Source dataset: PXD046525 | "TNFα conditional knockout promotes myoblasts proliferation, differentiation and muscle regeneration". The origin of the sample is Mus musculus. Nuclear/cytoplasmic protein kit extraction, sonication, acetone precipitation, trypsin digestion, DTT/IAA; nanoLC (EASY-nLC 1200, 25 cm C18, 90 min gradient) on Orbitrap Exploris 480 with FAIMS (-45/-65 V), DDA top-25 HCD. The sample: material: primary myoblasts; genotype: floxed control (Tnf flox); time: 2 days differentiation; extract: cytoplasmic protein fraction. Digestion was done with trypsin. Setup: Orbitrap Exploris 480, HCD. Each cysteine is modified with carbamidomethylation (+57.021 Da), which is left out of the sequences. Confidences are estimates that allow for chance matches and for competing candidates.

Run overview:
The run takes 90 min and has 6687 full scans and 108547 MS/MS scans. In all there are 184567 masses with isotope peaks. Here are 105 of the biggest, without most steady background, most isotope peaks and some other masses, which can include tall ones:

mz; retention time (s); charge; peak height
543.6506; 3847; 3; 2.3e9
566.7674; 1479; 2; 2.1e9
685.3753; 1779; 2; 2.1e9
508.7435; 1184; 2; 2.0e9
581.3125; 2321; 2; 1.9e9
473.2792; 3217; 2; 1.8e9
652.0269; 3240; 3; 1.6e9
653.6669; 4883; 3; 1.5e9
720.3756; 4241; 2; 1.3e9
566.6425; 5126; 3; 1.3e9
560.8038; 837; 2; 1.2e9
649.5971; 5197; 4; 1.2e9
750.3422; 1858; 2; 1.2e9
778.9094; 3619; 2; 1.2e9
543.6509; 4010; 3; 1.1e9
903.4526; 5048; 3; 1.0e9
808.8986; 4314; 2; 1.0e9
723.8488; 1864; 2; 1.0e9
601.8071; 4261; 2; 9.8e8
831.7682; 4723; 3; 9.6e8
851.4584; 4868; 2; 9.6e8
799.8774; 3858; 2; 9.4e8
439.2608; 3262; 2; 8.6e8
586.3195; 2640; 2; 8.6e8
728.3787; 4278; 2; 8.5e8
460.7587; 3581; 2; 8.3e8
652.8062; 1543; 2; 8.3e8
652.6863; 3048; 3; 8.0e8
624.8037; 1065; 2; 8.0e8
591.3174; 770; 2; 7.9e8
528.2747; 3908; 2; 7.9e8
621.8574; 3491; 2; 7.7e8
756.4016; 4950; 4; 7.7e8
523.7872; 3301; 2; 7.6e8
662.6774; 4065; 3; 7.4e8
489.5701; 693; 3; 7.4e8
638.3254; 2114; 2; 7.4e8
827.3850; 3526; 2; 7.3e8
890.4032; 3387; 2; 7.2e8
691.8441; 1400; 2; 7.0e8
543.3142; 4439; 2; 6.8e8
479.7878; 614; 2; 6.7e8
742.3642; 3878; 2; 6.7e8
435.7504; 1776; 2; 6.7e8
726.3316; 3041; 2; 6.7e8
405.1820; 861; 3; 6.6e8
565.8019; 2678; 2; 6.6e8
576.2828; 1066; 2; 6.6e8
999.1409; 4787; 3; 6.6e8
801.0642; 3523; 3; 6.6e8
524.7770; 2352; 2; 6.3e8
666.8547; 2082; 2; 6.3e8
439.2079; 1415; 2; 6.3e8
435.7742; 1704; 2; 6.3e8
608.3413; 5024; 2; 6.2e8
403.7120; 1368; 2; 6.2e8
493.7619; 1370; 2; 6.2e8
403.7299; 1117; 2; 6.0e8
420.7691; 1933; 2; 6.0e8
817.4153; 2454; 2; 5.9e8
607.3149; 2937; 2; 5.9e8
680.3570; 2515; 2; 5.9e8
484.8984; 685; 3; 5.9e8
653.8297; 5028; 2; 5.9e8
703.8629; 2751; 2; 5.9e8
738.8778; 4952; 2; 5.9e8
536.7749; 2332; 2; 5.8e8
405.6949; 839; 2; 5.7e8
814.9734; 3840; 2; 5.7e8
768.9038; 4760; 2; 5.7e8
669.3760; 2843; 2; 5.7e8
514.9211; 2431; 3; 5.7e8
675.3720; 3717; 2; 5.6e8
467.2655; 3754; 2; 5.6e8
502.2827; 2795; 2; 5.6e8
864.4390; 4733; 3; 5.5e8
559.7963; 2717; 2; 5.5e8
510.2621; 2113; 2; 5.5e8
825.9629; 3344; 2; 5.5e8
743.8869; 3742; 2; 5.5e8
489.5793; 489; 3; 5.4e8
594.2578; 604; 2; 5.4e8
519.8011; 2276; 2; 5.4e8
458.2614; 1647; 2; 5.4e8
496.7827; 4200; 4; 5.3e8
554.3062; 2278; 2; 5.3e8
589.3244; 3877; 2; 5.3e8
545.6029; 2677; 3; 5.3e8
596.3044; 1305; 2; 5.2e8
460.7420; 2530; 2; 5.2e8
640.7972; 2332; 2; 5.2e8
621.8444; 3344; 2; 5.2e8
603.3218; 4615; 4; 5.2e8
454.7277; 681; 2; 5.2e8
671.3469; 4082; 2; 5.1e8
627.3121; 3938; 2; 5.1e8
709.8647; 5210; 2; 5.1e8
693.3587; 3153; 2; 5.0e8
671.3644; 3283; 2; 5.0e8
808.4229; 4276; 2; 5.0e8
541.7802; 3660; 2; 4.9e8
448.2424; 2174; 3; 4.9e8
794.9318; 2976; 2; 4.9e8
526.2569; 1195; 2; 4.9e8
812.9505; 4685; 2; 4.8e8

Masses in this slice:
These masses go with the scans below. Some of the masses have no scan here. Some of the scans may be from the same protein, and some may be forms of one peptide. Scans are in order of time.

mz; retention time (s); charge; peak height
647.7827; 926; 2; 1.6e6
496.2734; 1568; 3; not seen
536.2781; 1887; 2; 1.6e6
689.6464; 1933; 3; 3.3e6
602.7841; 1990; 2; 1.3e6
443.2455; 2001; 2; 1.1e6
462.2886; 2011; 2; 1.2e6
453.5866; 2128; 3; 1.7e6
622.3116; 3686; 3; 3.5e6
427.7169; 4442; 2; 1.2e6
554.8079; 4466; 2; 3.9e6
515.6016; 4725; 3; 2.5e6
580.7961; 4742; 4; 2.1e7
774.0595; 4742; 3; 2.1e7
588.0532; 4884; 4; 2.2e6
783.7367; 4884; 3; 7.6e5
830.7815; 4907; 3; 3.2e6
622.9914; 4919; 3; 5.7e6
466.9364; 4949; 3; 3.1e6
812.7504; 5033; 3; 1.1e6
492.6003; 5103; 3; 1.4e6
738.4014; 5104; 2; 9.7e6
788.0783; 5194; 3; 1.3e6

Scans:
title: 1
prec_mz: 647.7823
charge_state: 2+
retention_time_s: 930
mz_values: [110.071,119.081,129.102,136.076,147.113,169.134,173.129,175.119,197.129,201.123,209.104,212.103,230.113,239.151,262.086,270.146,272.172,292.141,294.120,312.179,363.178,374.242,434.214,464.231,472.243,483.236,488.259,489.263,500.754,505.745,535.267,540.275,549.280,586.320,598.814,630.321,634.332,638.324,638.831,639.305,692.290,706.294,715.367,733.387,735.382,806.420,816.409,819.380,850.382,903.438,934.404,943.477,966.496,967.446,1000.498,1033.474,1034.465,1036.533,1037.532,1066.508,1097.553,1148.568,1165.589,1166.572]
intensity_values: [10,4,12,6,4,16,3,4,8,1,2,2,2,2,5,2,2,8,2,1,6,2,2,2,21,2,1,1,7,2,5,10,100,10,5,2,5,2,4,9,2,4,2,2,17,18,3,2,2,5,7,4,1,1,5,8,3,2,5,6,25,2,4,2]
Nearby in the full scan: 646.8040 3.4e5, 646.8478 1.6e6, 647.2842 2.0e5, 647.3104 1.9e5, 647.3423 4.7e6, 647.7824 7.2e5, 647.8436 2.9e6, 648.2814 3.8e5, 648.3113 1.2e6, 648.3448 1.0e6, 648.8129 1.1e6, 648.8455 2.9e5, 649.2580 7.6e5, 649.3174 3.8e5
Sequences that fit:
1. TCVDINECQR (0.90)
Protein: Fibulin-1 (Fbln1, Q08879)
Assignments:
175.12	y1
262.09	b2
706.29	y5
819.38	y6
934.40	y7
1033.47	y8

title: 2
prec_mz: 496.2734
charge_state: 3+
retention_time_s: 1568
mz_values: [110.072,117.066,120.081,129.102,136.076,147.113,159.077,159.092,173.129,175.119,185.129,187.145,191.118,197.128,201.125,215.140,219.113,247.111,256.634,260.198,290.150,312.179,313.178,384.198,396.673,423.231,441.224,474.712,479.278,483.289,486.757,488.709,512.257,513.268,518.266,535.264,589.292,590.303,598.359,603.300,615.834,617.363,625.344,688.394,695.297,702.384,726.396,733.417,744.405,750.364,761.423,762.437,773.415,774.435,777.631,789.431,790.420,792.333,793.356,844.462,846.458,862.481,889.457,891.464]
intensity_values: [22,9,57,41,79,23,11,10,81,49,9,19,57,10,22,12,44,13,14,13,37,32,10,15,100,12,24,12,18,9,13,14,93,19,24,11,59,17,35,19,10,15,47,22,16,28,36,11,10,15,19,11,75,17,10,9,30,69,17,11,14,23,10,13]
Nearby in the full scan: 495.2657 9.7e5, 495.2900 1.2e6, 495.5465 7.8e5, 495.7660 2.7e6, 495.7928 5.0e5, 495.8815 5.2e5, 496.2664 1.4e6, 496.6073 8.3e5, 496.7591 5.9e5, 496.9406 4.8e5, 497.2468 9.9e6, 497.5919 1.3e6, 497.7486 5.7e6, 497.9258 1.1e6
Sequences that fit:
1. KLQEVYTLAEHR (0.99)
Protein: Importin-8 (Ipo8, Q7TMY7)
Assignments:
110.07	imm H
136.08	imm Y
175.12	y1
256.63	y4²⁺
312.18	y2
313.18	y5²⁺
423.23	b7-NH3²⁺
441.22	y3
479.28	b8-H2O²⁺
512.26	y4
598.36	b5
625.34	y5
726.40	y6
744.41	b6-NH3
761.42	b6
844.46	b7-H2O
862.48	b7
889.46	y7

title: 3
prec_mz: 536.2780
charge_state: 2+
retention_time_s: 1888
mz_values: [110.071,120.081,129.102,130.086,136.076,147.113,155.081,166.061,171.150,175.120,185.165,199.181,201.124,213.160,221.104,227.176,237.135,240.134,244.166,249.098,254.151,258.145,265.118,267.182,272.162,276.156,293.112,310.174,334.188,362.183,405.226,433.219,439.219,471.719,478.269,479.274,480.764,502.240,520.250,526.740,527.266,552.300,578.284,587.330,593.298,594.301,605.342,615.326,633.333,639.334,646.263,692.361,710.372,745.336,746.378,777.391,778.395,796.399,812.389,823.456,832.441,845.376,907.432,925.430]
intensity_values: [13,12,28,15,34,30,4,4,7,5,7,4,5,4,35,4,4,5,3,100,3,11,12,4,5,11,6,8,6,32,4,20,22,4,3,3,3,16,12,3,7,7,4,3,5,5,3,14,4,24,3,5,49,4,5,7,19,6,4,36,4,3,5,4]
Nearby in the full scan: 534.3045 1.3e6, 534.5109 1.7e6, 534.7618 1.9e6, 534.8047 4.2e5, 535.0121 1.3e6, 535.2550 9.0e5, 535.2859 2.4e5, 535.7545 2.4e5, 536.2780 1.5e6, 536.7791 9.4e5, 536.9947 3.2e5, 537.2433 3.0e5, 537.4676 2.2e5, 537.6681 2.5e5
Sequences that fit:
1. (-17.03)-QHLASIYEK (0.99)
Protein: COP9 signalosome complex subunit 4 (Cops4, O88544)
Assignments:
110.07	imm H
129.10	y1-H2O
130.09	y1-NH3
136.08	imm Y
147.11	y1
201.12	internal SI
221.10	a2
249.10	b2
254.15	internal LAS-H2O
258.15	y2-H2O
265.12	internal YE-CO
272.16	internal LAS
276.16	y2
293.11	internal YE
334.19	a3
362.18	b3
405.23	a4
433.22	b4
439.22	y3
480.76	y8²⁺
502.24	b5-H2O
520.25	b5
552.30	y4
605.34	a6
615.33	b6-H2O
633.33	b6
639.33	y5
692.36	y6-H2O
710.37	y6
778.40	b7-H2O
796.40	b7
823.46	y7
907.43	b8-H2O

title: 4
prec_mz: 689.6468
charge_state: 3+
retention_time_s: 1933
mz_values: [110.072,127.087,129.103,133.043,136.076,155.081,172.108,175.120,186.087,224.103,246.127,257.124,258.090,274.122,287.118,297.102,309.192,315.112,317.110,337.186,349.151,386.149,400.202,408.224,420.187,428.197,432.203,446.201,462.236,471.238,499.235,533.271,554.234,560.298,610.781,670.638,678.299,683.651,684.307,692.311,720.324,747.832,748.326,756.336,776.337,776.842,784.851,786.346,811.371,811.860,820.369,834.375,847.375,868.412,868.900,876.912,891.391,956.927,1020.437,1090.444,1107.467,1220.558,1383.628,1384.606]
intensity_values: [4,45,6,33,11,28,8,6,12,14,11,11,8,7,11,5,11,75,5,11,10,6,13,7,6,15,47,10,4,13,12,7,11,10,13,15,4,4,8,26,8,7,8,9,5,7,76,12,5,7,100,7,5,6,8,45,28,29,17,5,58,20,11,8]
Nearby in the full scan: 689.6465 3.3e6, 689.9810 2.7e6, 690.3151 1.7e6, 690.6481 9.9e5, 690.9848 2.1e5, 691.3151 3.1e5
Sequences that fit:
1. GPCLAGQYLSEGNCKPCR (0.99)
Protein: Tumor necrosis factor receptor superfamily member 10B (Tnfrsf10b, Q9QZM4)
Assignments:
127.09	a2
133.04	imm C(cam)
136.08	imm Y
155.08	b2
175.12	y1
186.09	internal GQ
246.13	internal CL-CO
257.12	internal AGQ
258.09	internal PC
274.12	internal CL
287.12	a3
297.10	b3-H2O
315.11	b3
349.15	internal GQY
400.20	a4
420.19	internal AGQY
428.20	b4
432.20	y3
446.20	y7²⁺
462.24	internal GQYL
471.24	a5
499.24	b5
554.23	y9²⁺
560.30	y4
610.78	y10²⁺
670.64	y17³⁺
683.65	precursor-H2O³⁺
684.31	b7
692.31	y11²⁺
720.32	y5
747.83	y12-NH3²⁺
756.34	y12²⁺
776.34	y13-NH3²⁺
776.84	y13-NH3²⁺ isotope
784.85	y13²⁺
811.37	y14-H2O²⁺
811.86	y14-NH3²⁺
820.37	y14²⁺
834.38	y6
847.38	b8
876.91	y15²⁺
891.39	y7
956.93	y16²⁺
1020.44	y8
1090.44	y9-NH3
1107.47	y9
1220.56	y10
1383.63	y11

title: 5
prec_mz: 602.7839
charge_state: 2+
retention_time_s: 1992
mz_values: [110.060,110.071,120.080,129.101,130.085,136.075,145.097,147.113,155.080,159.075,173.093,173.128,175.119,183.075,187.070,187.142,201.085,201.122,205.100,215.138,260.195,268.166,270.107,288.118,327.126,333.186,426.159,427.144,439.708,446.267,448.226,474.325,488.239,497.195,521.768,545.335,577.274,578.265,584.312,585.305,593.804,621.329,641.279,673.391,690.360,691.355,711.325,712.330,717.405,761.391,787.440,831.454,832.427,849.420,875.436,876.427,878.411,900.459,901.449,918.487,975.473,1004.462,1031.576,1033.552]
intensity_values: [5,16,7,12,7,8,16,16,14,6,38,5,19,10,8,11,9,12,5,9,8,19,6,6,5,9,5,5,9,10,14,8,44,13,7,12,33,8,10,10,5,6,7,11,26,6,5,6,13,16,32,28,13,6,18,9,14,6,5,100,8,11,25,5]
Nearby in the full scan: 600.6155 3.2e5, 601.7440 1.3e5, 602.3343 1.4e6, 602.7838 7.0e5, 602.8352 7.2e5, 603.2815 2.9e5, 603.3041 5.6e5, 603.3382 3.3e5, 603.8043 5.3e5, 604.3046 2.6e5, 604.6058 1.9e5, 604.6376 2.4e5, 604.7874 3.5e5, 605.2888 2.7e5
Sequences that fit:
1. EAENAIESWR (0.99)
Protein: F-actin-capping protein subunit alpha-2 (Capza2, P47754)
Assignments:
173.09	a2
175.12	y1
183.08	b2-H2O
201.09	b2
426.16	b4-H2O
427.14	b4-NH3
448.23	y3
497.20	b5-H2O
577.27	y4
690.36	y5
761.39	y6
875.44	y7
1004.46	y8

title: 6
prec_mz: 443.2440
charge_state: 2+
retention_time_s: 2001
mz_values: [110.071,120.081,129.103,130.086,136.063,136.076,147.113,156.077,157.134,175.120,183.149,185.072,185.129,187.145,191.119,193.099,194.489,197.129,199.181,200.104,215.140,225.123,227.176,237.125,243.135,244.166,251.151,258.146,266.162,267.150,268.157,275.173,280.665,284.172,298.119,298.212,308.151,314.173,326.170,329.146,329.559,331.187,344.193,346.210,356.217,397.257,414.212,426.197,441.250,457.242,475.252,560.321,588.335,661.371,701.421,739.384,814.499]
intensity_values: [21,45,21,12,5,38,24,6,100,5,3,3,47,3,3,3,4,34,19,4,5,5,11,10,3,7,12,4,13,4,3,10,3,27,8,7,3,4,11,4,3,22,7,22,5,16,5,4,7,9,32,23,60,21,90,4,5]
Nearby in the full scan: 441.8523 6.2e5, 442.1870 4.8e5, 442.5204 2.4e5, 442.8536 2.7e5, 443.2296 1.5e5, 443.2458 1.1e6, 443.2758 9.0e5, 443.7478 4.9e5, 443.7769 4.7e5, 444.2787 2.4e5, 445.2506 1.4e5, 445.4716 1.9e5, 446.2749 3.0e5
Sequences that fit:
1. (-17.03)-QLTYIHK (0.98)
Protein: Peroxisomal carnitine O-octanoyltransferase (Crot, Q9DC50)
Assignments:
110.07	imm H
129.10	y1-H2O
130.09	y1-NH3
136.08	imm Y
147.11	y1
197.13	a2
225.12	b2
266.16	y2-H2O
267.15	y2-NH3
280.67	y4²⁺
284.17	y2
326.17	b3
331.19	y5²⁺
397.26	y3
414.21	internal YIH
560.32	y4
661.37	y5
739.38	b6
Looks chimeric with: ALLLEAQK (2+, m/z 443.28): b2 185.13, y2 275.17, b3 298.21, y3 346.21, y4 475.25, y5 588.34, y6 701.42

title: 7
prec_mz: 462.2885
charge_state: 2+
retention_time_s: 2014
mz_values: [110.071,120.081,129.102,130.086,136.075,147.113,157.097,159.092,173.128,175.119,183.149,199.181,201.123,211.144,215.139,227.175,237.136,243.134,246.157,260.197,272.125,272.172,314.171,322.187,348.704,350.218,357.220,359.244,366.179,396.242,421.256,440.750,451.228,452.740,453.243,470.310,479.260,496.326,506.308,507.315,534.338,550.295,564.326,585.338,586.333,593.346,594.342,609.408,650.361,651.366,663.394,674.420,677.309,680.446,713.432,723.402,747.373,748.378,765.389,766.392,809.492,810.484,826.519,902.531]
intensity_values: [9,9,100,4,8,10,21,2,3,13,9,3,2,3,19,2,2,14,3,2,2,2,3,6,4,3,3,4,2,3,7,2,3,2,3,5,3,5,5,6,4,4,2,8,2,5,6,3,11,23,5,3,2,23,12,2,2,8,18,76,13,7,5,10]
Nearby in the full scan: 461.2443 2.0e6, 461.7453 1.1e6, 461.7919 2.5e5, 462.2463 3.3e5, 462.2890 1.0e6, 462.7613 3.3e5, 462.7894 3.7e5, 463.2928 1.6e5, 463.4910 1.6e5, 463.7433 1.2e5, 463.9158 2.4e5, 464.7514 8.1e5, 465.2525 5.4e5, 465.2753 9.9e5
Sequences that fit: no reliable match

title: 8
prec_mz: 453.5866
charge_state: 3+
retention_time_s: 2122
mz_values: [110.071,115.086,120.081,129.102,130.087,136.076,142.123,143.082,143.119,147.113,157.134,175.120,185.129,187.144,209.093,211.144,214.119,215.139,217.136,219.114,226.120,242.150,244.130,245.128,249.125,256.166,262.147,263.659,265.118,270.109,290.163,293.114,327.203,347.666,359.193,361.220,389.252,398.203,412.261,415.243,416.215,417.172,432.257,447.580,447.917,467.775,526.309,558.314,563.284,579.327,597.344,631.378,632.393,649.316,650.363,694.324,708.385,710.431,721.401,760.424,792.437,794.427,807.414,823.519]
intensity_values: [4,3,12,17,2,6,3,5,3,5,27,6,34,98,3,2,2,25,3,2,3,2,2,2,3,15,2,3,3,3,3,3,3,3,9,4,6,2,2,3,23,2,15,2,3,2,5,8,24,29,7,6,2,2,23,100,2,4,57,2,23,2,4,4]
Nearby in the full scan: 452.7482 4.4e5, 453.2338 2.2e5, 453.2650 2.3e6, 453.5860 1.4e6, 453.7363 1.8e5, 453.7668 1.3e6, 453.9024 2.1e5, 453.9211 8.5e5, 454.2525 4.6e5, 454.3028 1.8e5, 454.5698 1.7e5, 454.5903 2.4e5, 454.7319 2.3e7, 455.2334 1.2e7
Sequences that fit:
1. DKYELLAHTIR (0.90)
Protein: Fin bud initiation factor homolog (Fibin, Q9CQS3)
Assignments:
110.07	imm H
136.08	imm Y
175.12	y1
226.12	b2-H2O
244.13	b2
263.66	y4²⁺
389.25	y3
412.26	y7²⁺
415.24	y10³⁺
447.58	precursor-H2O³⁺
447.92	precursor-NH3³⁺
467.78	y8-H2O²⁺
526.31	y4
558.31	y9²⁺
579.33	y5-H2O
597.34	y5
649.32	b5
710.43	y6
823.52	y7
Looks chimeric with: LAAAFAVSR (2+, m/z 453.26): b2 185.13, b3 256.17, b4 327.20, y3 361.22, y4 432.26, y6 650.36, y7 721.40, y8 792.44

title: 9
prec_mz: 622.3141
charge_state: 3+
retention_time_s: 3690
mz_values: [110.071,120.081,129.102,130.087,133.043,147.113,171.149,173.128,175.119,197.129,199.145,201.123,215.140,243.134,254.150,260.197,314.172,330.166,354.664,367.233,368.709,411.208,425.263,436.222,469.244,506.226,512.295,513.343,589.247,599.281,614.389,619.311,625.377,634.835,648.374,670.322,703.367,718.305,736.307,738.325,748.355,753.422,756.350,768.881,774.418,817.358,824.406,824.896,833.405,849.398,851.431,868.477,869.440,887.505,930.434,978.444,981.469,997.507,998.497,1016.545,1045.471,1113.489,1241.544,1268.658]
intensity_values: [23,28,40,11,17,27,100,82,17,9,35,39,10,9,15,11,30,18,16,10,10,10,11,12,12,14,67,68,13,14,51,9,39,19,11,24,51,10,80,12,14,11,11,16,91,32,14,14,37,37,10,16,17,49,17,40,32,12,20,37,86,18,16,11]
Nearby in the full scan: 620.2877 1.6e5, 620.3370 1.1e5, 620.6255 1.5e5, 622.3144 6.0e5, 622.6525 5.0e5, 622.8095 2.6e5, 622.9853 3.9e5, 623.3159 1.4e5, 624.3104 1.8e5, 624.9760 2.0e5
Sequences that fit:
1. TEKDDFIELCTPGVIK (0.90)
Protein: Glucocorticoid receptor (Nr3c1, P06537)
Assignments:
120.08	imm F
129.10	y1-H2O
130.09	y1-NH3
133.04	imm C(cam)
147.11	y1
254.15	internal PGV
260.20	y2
367.23	internal PGVI
506.23	internal KDDF
513.34	y5
589.25	b5
614.39	y6
718.31	b6-H2O
736.31	b6
774.42	y7
849.40	b7
887.51	y8
978.44	b8
1016.55	y9

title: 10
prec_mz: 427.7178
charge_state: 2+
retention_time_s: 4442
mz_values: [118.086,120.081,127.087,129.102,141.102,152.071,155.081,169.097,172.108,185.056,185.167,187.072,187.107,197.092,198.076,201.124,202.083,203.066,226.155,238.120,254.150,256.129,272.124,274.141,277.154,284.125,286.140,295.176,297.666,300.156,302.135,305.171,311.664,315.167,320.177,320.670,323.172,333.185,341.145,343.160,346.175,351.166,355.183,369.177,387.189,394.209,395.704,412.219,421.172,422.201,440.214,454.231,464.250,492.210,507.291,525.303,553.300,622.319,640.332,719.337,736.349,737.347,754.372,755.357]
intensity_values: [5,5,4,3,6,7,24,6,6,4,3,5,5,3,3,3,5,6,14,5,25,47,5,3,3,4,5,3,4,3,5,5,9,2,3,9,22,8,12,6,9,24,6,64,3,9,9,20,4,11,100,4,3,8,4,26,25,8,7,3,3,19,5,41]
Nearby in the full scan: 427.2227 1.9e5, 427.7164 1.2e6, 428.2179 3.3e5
Sequences that fit: no reliable match

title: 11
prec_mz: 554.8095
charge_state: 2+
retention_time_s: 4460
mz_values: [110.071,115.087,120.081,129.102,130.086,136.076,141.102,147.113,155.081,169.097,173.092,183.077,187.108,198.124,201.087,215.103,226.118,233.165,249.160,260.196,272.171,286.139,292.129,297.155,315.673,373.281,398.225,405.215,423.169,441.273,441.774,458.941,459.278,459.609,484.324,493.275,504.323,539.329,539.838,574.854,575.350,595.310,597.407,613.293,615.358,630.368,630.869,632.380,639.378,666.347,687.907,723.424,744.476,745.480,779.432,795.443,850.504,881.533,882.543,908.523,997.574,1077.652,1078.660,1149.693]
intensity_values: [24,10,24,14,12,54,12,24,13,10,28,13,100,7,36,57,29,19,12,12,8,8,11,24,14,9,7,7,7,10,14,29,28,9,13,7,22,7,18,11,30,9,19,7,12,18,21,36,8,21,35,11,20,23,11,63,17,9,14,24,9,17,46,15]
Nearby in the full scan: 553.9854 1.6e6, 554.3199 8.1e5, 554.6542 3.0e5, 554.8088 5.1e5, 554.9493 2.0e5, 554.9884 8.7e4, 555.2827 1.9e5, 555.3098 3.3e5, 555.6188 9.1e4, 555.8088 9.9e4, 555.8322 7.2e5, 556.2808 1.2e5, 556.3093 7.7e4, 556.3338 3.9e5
Sequences that fit:
1. EALYQMLLK (0.99)
Protein: Tumor necrosis factor receptor superfamily member 10B (Tnfrsf10b, Q9QZM4)
Assignments:
129.10	y1-H2O
130.09	y1-NH3
136.08	imm Y
147.11	y1
173.09	a2
183.08	b2-H2O
201.09	b2
260.20	y2
373.28	y3
398.23	y6²⁺
405.22	internal LYQ
423.17	internal YQM
504.32	y4
615.36	y5-NH3
632.38	y5
795.44	y6
908.52	y7
Looks chimeric with: DVAPQAPVHFLVIPR (3+, m/z 553.65): b2 215.10, y2 272.17, b3 286.14, y4 484.32, y5 597.41, y6 744.48, y7 881.53, y9 1077.65

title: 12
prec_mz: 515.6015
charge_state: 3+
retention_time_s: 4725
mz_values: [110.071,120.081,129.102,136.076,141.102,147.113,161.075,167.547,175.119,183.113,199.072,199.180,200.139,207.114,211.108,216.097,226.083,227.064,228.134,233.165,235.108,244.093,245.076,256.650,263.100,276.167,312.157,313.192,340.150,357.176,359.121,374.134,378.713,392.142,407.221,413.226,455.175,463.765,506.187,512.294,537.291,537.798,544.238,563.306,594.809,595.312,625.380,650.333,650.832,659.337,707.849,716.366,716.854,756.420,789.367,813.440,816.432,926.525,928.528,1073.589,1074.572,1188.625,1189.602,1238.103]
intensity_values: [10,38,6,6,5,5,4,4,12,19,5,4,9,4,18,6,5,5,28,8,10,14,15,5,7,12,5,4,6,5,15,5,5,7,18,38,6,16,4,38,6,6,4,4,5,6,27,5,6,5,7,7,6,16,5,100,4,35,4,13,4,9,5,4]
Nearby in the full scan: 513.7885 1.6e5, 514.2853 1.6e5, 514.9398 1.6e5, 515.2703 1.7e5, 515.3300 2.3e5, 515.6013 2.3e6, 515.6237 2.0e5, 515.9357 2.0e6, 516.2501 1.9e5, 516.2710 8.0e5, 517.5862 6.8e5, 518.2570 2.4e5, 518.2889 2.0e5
Sequences that fit:
1. LNEDFLGMLVHTR (0.99)
Protein: Fin bud initiation factor homolog (Fibin, Q9CQS3)
Assignments:
110.07	imm H
120.08	imm F
175.12	y1
200.14	a2
207.11	y3²⁺
211.11	b2-NH3
216.10	internal NE-CO
226.08	internal NE-H2O
227.06	internal ED-H2O
228.13	b2
244.09	internal NE
245.08	internal ED
256.65	y4²⁺
276.17	y2
313.19	y5²⁺
340.15	b3-NH3
357.18	b3
359.12	internal NED
374.13	internal EDF-H2O
378.71	y6²⁺
392.14	internal EDF
407.22	y7²⁺
413.23	y3
455.18	b4-NH3
463.77	y8²⁺
506.19	internal NEDF
512.29	y4
594.81	y10²⁺
595.31	y10²⁺ isotope
625.38	y5
650.33	y11-H2O²⁺
650.83	y11-H2O²⁺ isotope
659.34	y11²⁺
707.85	y12-NH3²⁺
756.42	y6
813.44	y7
926.53	y8
1073.59	y9
1188.63	y10

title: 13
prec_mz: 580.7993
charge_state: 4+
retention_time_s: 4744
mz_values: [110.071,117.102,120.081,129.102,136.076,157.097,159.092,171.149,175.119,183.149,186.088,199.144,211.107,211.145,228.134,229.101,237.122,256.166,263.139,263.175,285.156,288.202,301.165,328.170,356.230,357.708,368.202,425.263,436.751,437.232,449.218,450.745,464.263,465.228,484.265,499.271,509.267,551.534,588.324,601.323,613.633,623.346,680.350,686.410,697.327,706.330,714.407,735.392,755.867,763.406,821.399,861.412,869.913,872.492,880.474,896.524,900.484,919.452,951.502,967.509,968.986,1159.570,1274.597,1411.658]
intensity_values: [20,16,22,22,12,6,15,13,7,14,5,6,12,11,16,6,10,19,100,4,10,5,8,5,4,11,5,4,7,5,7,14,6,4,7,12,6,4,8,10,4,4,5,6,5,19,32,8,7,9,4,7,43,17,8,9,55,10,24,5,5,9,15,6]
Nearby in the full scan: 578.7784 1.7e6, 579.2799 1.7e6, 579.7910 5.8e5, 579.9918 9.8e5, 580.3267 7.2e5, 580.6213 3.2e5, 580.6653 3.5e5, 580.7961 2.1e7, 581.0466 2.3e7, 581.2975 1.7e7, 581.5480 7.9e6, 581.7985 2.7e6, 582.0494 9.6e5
Sequences that fit:
1. VQGVVVPMVHN(+0.98)GYGFFYHIR (0.98)
Protein: Peroxisomal carnitine O-octanoyltransferase (Crot, Q9DC50)
Assignments:
110.07	imm H
120.08	imm F
136.08	imm Y
175.12	y1
211.11	b2-NH3
228.13	b2
256.17	internal GVV
285.16	b3
288.20	y2
328.17	internal VPM
368.20	y5²⁺
425.26	y3
465.23	internal PMVH
588.32	y4
706.33	y11²⁺
735.39	y5
755.87	y12²⁺
869.91	y14²⁺
919.45	y15²⁺
968.99	y16²⁺
1159.57	y9
1274.60	y10
1411.66	y11

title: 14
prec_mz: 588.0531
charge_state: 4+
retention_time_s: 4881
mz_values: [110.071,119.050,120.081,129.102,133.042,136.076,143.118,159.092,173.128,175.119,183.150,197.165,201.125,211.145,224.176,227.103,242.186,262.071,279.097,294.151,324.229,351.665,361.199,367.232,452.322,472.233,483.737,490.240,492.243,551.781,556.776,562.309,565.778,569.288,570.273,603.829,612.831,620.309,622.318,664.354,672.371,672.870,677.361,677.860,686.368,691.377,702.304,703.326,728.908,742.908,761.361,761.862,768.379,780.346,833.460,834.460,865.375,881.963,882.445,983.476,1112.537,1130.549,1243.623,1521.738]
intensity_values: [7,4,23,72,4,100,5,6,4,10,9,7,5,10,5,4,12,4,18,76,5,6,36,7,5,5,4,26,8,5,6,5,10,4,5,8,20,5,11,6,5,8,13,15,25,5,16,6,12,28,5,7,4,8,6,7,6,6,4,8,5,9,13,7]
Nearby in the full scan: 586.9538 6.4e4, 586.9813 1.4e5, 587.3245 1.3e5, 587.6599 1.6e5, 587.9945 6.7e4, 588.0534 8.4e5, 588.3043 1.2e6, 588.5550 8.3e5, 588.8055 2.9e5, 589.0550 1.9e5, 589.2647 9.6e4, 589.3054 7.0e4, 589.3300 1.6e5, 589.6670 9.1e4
Sequences that fit:
1. KIPLLCNFHTFLYDPEWR (0.99)
Protein: Squalene synthase (Fdft1, P53798)
Assignments:
110.07	imm H
120.08	imm F
133.04	imm C(cam)
136.08	imm Y
159.09	imm W
175.12	y1
183.15	internal IP-CO
211.15	internal IP
224.18	b2-H2O
227.10	internal PE
242.19	b2
279.10	internal YD
294.15	y4²⁺
324.23	internal IPL
351.67	y5²⁺
361.20	y2
452.32	b4
472.23	y3-H2O
490.24	y3
562.31	b9²⁺
569.29	y4-H2O
570.27	y4-NH3
603.83	b10-H2O²⁺
612.83	b10²⁺
677.36	b11-H2O²⁺
677.86	b11-NH3²⁺
686.37	b11²⁺
742.91	b12²⁺

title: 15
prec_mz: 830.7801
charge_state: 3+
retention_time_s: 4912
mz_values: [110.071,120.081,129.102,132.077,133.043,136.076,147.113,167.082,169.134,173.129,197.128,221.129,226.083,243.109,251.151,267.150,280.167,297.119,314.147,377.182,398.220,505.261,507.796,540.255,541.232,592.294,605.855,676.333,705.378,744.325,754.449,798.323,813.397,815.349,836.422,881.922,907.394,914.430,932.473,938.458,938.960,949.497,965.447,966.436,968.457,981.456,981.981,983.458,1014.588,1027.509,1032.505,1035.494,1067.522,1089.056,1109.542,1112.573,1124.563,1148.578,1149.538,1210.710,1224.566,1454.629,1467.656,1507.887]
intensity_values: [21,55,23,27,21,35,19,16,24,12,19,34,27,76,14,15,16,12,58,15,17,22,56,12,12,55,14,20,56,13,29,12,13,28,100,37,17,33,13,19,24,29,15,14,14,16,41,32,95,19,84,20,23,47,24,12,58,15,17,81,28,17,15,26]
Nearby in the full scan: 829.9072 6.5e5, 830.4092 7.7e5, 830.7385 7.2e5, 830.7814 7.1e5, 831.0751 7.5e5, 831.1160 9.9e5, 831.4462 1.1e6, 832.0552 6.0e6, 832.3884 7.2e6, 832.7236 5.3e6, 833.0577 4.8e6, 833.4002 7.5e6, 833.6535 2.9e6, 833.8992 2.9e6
Sequences that fit:
1. TFQYQDSLPSLPVPALEESLKK (0.90)
Protein: Peroxisomal carnitine O-octanoyltransferase (Crot, Q9DC50)
Assignments:
120.08	imm F
129.10	y1-H2O
136.08	imm Y
147.11	y1
221.13	a2
377.18	b3
507.80	y9²⁺
540.26	b4
605.86	y11²⁺
754.45	y14²⁺
965.45	b8-H2O
966.44	b8-NH3
983.46	b8
1014.59	y9
1149.54	b10-H2O
1210.71	y11
1507.89	y14

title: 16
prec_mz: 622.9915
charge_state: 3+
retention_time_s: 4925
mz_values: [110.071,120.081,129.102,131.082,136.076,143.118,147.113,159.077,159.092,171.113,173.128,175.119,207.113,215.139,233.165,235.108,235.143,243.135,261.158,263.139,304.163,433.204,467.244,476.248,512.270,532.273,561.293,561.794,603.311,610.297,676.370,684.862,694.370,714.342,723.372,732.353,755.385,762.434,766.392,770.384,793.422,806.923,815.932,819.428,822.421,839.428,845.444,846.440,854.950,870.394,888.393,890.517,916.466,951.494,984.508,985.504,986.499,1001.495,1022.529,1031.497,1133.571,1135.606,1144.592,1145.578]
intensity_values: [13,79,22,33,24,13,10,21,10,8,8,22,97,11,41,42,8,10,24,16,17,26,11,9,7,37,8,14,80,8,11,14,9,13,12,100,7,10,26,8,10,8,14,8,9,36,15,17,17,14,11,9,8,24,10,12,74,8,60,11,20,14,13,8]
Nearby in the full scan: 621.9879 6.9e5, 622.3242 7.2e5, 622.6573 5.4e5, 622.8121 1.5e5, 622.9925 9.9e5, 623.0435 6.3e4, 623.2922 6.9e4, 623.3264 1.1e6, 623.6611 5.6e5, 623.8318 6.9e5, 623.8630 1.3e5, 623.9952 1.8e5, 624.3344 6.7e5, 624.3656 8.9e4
Sequences that fit:
1. SASINHLLDALEAVEER (0.99)
Protein: Tumor necrosis factor receptor superfamily member 10B (Tnfrsf10b, Q9QZM4)
Assignments:
110.07	imm H
131.08	a2
143.12	internal AV-CO
159.08	b2
171.11	internal AV
175.12	y1
215.14	internal LE-CO
243.14	internal LE
304.16	y2
433.20	y3
467.24	b9-H2O²⁺
476.25	b9²⁺
532.27	y4
603.31	y5
610.30	b6
714.34	y6-H2O
723.37	b7
732.35	y6
819.43	b8-NH3
845.44	y7
846.44	y15-NH3²⁺
854.95	y15²⁺
916.47	y8
951.49	b9
1022.53	b10
1031.50	y9
1135.61	b11
1144.59	y10

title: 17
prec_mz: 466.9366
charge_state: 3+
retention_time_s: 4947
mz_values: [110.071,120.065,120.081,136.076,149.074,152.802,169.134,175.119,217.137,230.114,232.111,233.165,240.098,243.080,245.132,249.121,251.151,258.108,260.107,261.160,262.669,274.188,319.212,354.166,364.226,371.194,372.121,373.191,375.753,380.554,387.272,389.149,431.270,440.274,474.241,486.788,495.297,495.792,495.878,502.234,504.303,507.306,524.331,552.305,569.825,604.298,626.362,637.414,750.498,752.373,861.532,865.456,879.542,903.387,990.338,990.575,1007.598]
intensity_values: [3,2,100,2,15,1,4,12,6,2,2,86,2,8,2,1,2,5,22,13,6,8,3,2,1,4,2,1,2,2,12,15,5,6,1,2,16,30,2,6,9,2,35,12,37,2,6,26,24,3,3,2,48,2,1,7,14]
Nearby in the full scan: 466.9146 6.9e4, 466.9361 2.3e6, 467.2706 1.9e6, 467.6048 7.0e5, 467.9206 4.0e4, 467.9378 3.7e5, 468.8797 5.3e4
Sequences that fit:
1. FIMQELLHIVR (0.99)
Protein: Importin-8 (Ipo8, Q7TMY7)
Assignments:
110.07	imm H
120.08	imm F
175.12	y1
217.14	internal IM-CO
230.11	internal QE-CO
232.11	internal MQ-CO
233.17	a2
240.10	internal QE-H2O
245.13	internal IM
251.15	internal LH
258.11	internal QE
260.11	internal MQ
261.16	b2
262.67	y4²⁺
274.19	y2
319.21	y5²⁺
371.19	internal QEL
373.19	internal IMQ
375.75	y6²⁺
387.27	y3
389.15	internal MQE
431.27	y7-H2O²⁺
440.27	y7²⁺
495.30	y8-H2O²⁺
495.79	y8-NH3²⁺
502.23	internal IMQE
504.30	y8²⁺
507.31	y4-NH3
524.33	y4
569.83	y9²⁺
626.36	y10²⁺
637.41	y5
750.50	y6
861.53	y7-H2O
879.54	y7
990.58	y8-NH3
1007.60	y8

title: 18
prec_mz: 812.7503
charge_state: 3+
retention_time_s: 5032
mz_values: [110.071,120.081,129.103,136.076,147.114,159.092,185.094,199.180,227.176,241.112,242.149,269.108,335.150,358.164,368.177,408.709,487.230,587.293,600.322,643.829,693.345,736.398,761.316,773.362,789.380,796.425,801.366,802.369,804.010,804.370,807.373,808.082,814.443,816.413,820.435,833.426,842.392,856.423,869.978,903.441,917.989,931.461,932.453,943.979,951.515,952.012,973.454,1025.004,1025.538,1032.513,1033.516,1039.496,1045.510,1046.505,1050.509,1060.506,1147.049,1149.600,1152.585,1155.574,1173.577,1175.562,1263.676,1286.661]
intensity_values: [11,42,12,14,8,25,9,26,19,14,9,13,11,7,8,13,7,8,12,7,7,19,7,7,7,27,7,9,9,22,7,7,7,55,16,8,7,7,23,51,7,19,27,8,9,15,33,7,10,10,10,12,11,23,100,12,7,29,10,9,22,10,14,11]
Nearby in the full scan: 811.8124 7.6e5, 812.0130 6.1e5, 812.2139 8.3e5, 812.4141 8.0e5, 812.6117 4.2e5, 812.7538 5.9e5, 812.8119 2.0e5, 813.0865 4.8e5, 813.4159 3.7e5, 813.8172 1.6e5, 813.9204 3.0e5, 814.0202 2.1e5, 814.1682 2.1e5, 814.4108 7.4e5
Sequences that fit: no peptide assigned

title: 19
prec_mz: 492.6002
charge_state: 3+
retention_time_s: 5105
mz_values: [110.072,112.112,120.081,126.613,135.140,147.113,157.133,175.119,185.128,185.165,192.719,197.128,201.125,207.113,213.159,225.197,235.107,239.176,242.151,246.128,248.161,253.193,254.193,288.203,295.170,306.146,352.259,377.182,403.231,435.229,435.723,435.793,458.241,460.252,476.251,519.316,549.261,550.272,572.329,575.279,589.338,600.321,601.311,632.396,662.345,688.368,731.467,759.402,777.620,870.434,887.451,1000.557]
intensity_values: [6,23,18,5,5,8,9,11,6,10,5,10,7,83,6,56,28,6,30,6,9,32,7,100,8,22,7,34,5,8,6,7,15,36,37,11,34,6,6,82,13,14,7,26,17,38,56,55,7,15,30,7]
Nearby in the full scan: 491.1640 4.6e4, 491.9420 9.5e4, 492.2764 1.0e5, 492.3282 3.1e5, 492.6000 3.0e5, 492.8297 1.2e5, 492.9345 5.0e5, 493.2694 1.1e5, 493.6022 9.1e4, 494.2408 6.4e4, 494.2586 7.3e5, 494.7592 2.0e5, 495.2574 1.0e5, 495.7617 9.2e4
Sequences that fit:
1. SFAAVIQALDGDIR (0.99)
Protein: Squalene synthase (Fdft1, P53798)
Assignments:
120.08	imm F
157.13	internal AL-CO
175.12	y1
185.13	internal AL
185.17	internal VI-CO
207.11	a2
213.16	internal VI
235.11	b2
242.15	internal IQ
288.20	y2
306.15	b3
377.18	b4
403.23	y3
435.23	y8-H2O²⁺
435.72	y8-NH3²⁺
458.24	b5-H2O
460.25	y4
476.25	b5
575.28	y5
589.34	b6
688.37	y6
759.40	y7
870.43	y8-NH3
887.45	y8
1000.56	y9

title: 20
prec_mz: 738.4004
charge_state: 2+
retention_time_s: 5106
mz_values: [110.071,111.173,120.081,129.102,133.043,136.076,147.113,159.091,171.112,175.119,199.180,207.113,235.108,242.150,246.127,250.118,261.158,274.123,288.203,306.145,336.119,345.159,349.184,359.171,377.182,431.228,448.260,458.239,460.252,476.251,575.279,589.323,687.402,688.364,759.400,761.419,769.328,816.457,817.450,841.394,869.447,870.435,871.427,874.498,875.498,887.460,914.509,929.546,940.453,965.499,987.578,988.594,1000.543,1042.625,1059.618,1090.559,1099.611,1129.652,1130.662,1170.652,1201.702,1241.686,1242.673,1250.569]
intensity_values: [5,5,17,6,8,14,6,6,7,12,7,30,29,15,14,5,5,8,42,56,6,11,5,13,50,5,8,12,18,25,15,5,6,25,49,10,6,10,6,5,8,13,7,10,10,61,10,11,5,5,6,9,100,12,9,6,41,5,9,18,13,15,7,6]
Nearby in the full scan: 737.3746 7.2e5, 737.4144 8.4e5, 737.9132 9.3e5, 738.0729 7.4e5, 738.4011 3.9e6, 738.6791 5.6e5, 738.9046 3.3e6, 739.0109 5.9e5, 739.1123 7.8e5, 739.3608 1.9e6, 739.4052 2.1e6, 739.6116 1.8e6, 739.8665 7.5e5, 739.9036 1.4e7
The same neutral mass as scan 19, in a different charge state and at about the same time. Shared peaks include scan 19's y1, y2, y4, y5, y6, y7, y8 and y9.
Sequences that fit:
1. SFAAVIQALDGDIR (0.99)
Protein: Squalene synthase (Fdft1, P53798)
Assignments:
120.08	imm F
171.11	internal AV
175.12	y1
207.11	a2
235.11	b2
242.15	internal IQ
288.20	y2
306.15	b3
349.18	a4
359.17	b4-H2O
377.18	b4
448.26	a5
458.24	b5-H2O
460.25	y4
476.25	b5
575.28	y5
688.36	y6
759.40	y7
869.45	y8-H2O
870.44	y8-NH3
887.46	y8
1000.54	y9
1099.61	y10
1170.65	y11
1241.69	y12

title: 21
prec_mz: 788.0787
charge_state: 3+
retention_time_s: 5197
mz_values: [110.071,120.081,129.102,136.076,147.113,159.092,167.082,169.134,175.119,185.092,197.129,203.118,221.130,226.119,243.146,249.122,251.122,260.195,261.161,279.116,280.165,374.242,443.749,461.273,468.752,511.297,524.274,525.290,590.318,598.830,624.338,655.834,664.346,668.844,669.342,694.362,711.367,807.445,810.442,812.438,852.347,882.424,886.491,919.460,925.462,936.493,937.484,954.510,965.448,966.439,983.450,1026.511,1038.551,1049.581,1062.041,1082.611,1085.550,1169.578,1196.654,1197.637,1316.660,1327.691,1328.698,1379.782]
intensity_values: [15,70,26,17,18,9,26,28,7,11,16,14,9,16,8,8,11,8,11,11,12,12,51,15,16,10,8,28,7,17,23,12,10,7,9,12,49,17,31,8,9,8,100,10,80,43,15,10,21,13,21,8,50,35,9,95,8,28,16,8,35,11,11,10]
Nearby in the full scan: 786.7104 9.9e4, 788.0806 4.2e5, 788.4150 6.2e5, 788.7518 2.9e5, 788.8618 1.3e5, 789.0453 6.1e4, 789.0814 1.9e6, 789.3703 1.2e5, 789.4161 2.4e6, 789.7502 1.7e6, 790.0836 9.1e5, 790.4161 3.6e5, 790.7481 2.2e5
Relative to scan 15, this peptide measures about 128.10 Da lighter. Shared peaks include scan 15's b8 and y1. Shifted by that mass, divided by the ion's charge: that scan's y9 to 886.49 (y8 here), y9²⁺ to 443.75 (y8²⁺ here), y11 to 1082.61 (y10 here), y14 to 1379.78 (y13 here).
Sequences that fit:
1. TFQYQDSLPSLPVPALEESLK (0.90)
Protein: Peroxisomal carnitine O-octanoyltransferase (Crot, Q9DC50)
Assignments:
120.08	imm F
129.10	y1-H2O
136.08	imm Y
147.11	y1
221.13	a2
249.12	b2
260.20	y2
443.75	y8²⁺
852.35	b7-H2O
886.49	y8
965.45	b8-H2O
983.45	b8
1082.61	y10
1379.78	y13

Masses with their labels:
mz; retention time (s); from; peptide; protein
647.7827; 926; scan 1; TCVDINECQR; Fbln1
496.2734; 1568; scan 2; KLQEVYTLAEHR; Ipo8
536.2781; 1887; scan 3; (-17.03)-QHLASIYEK; Cops4
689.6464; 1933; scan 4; GPCLAGQYLSEGNCKPCR; Tnfrsf10b
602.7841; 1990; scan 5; EAENAIESWR; Capza2
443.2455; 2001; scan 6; (-17.03)-QLTYIHK; Crot
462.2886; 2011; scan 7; unassigned; -
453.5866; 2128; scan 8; DKYELLAHTIR; Fibin
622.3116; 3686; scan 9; TEKDDFIELCTPGVIK; Nr3c1
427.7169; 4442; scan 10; unassigned; -
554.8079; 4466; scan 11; EALYQMLLK; Tnfrsf10b
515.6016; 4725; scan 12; LNEDFLGMLVHTR; Fibin
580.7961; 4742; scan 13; VQGVVVPMVHN(+0.98)GYGFFYHIR; Crot
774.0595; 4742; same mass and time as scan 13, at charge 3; VQGVVVPMVHN(+0.98)GYGFFYHIR; Crot
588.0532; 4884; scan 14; KIPLLCNFHTFLYDPEWR; Fdft1
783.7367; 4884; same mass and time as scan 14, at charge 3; KIPLLCNFHTFLYDPEWR; Fdft1
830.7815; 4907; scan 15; TFQYQDSLPSLPVPALEESLKK; Crot
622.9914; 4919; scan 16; SASINHLLDALEAVEER; Tnfrsf10b
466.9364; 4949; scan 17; FIMQELLHIVR; Ipo8
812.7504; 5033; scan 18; unassigned; -
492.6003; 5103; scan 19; SFAAVIQALDGDIR; Fdft1
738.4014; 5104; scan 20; SFAAVIQALDGDIR; Fdft1
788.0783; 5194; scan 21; TFQYQDSLPSLPVPALEESLK; Crot

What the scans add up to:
- Scans 2 and 17: 2 peptides of Importin-8 (Ipo8, Q7TMY7). These scans cover residues 542-552 and 989-1000 of its 1010 residues.
- Scans 4, 11 and 16: 3 peptides of Tumor necrosis factor receptor superfamily member 10B (Tnfrsf10b, Q9QZM4). These scans cover residues 72-89, 314-322 and 330-346 of its 381 residues.
- Scans 6, 13, 15 and 21: 4 peptides of Peroxisomal carnitine O-octanoyltransferase (Crot, Q9DC50). These scans cover residues 13-34, 220-226 and 551-570 of its 612 residues.
- Scans 8 and 12: 2 peptides of Fin bud initiation factor homolog (Fibin, Q9CQS3). These scans cover residues 158-170 and 185-195 of its 217 residues.
- Scans 14, 19 and 20: 2 peptides of Squalene synthase (Fdft1, P53798). These scans cover residues 53-66 and 93-110 of its 416 residues.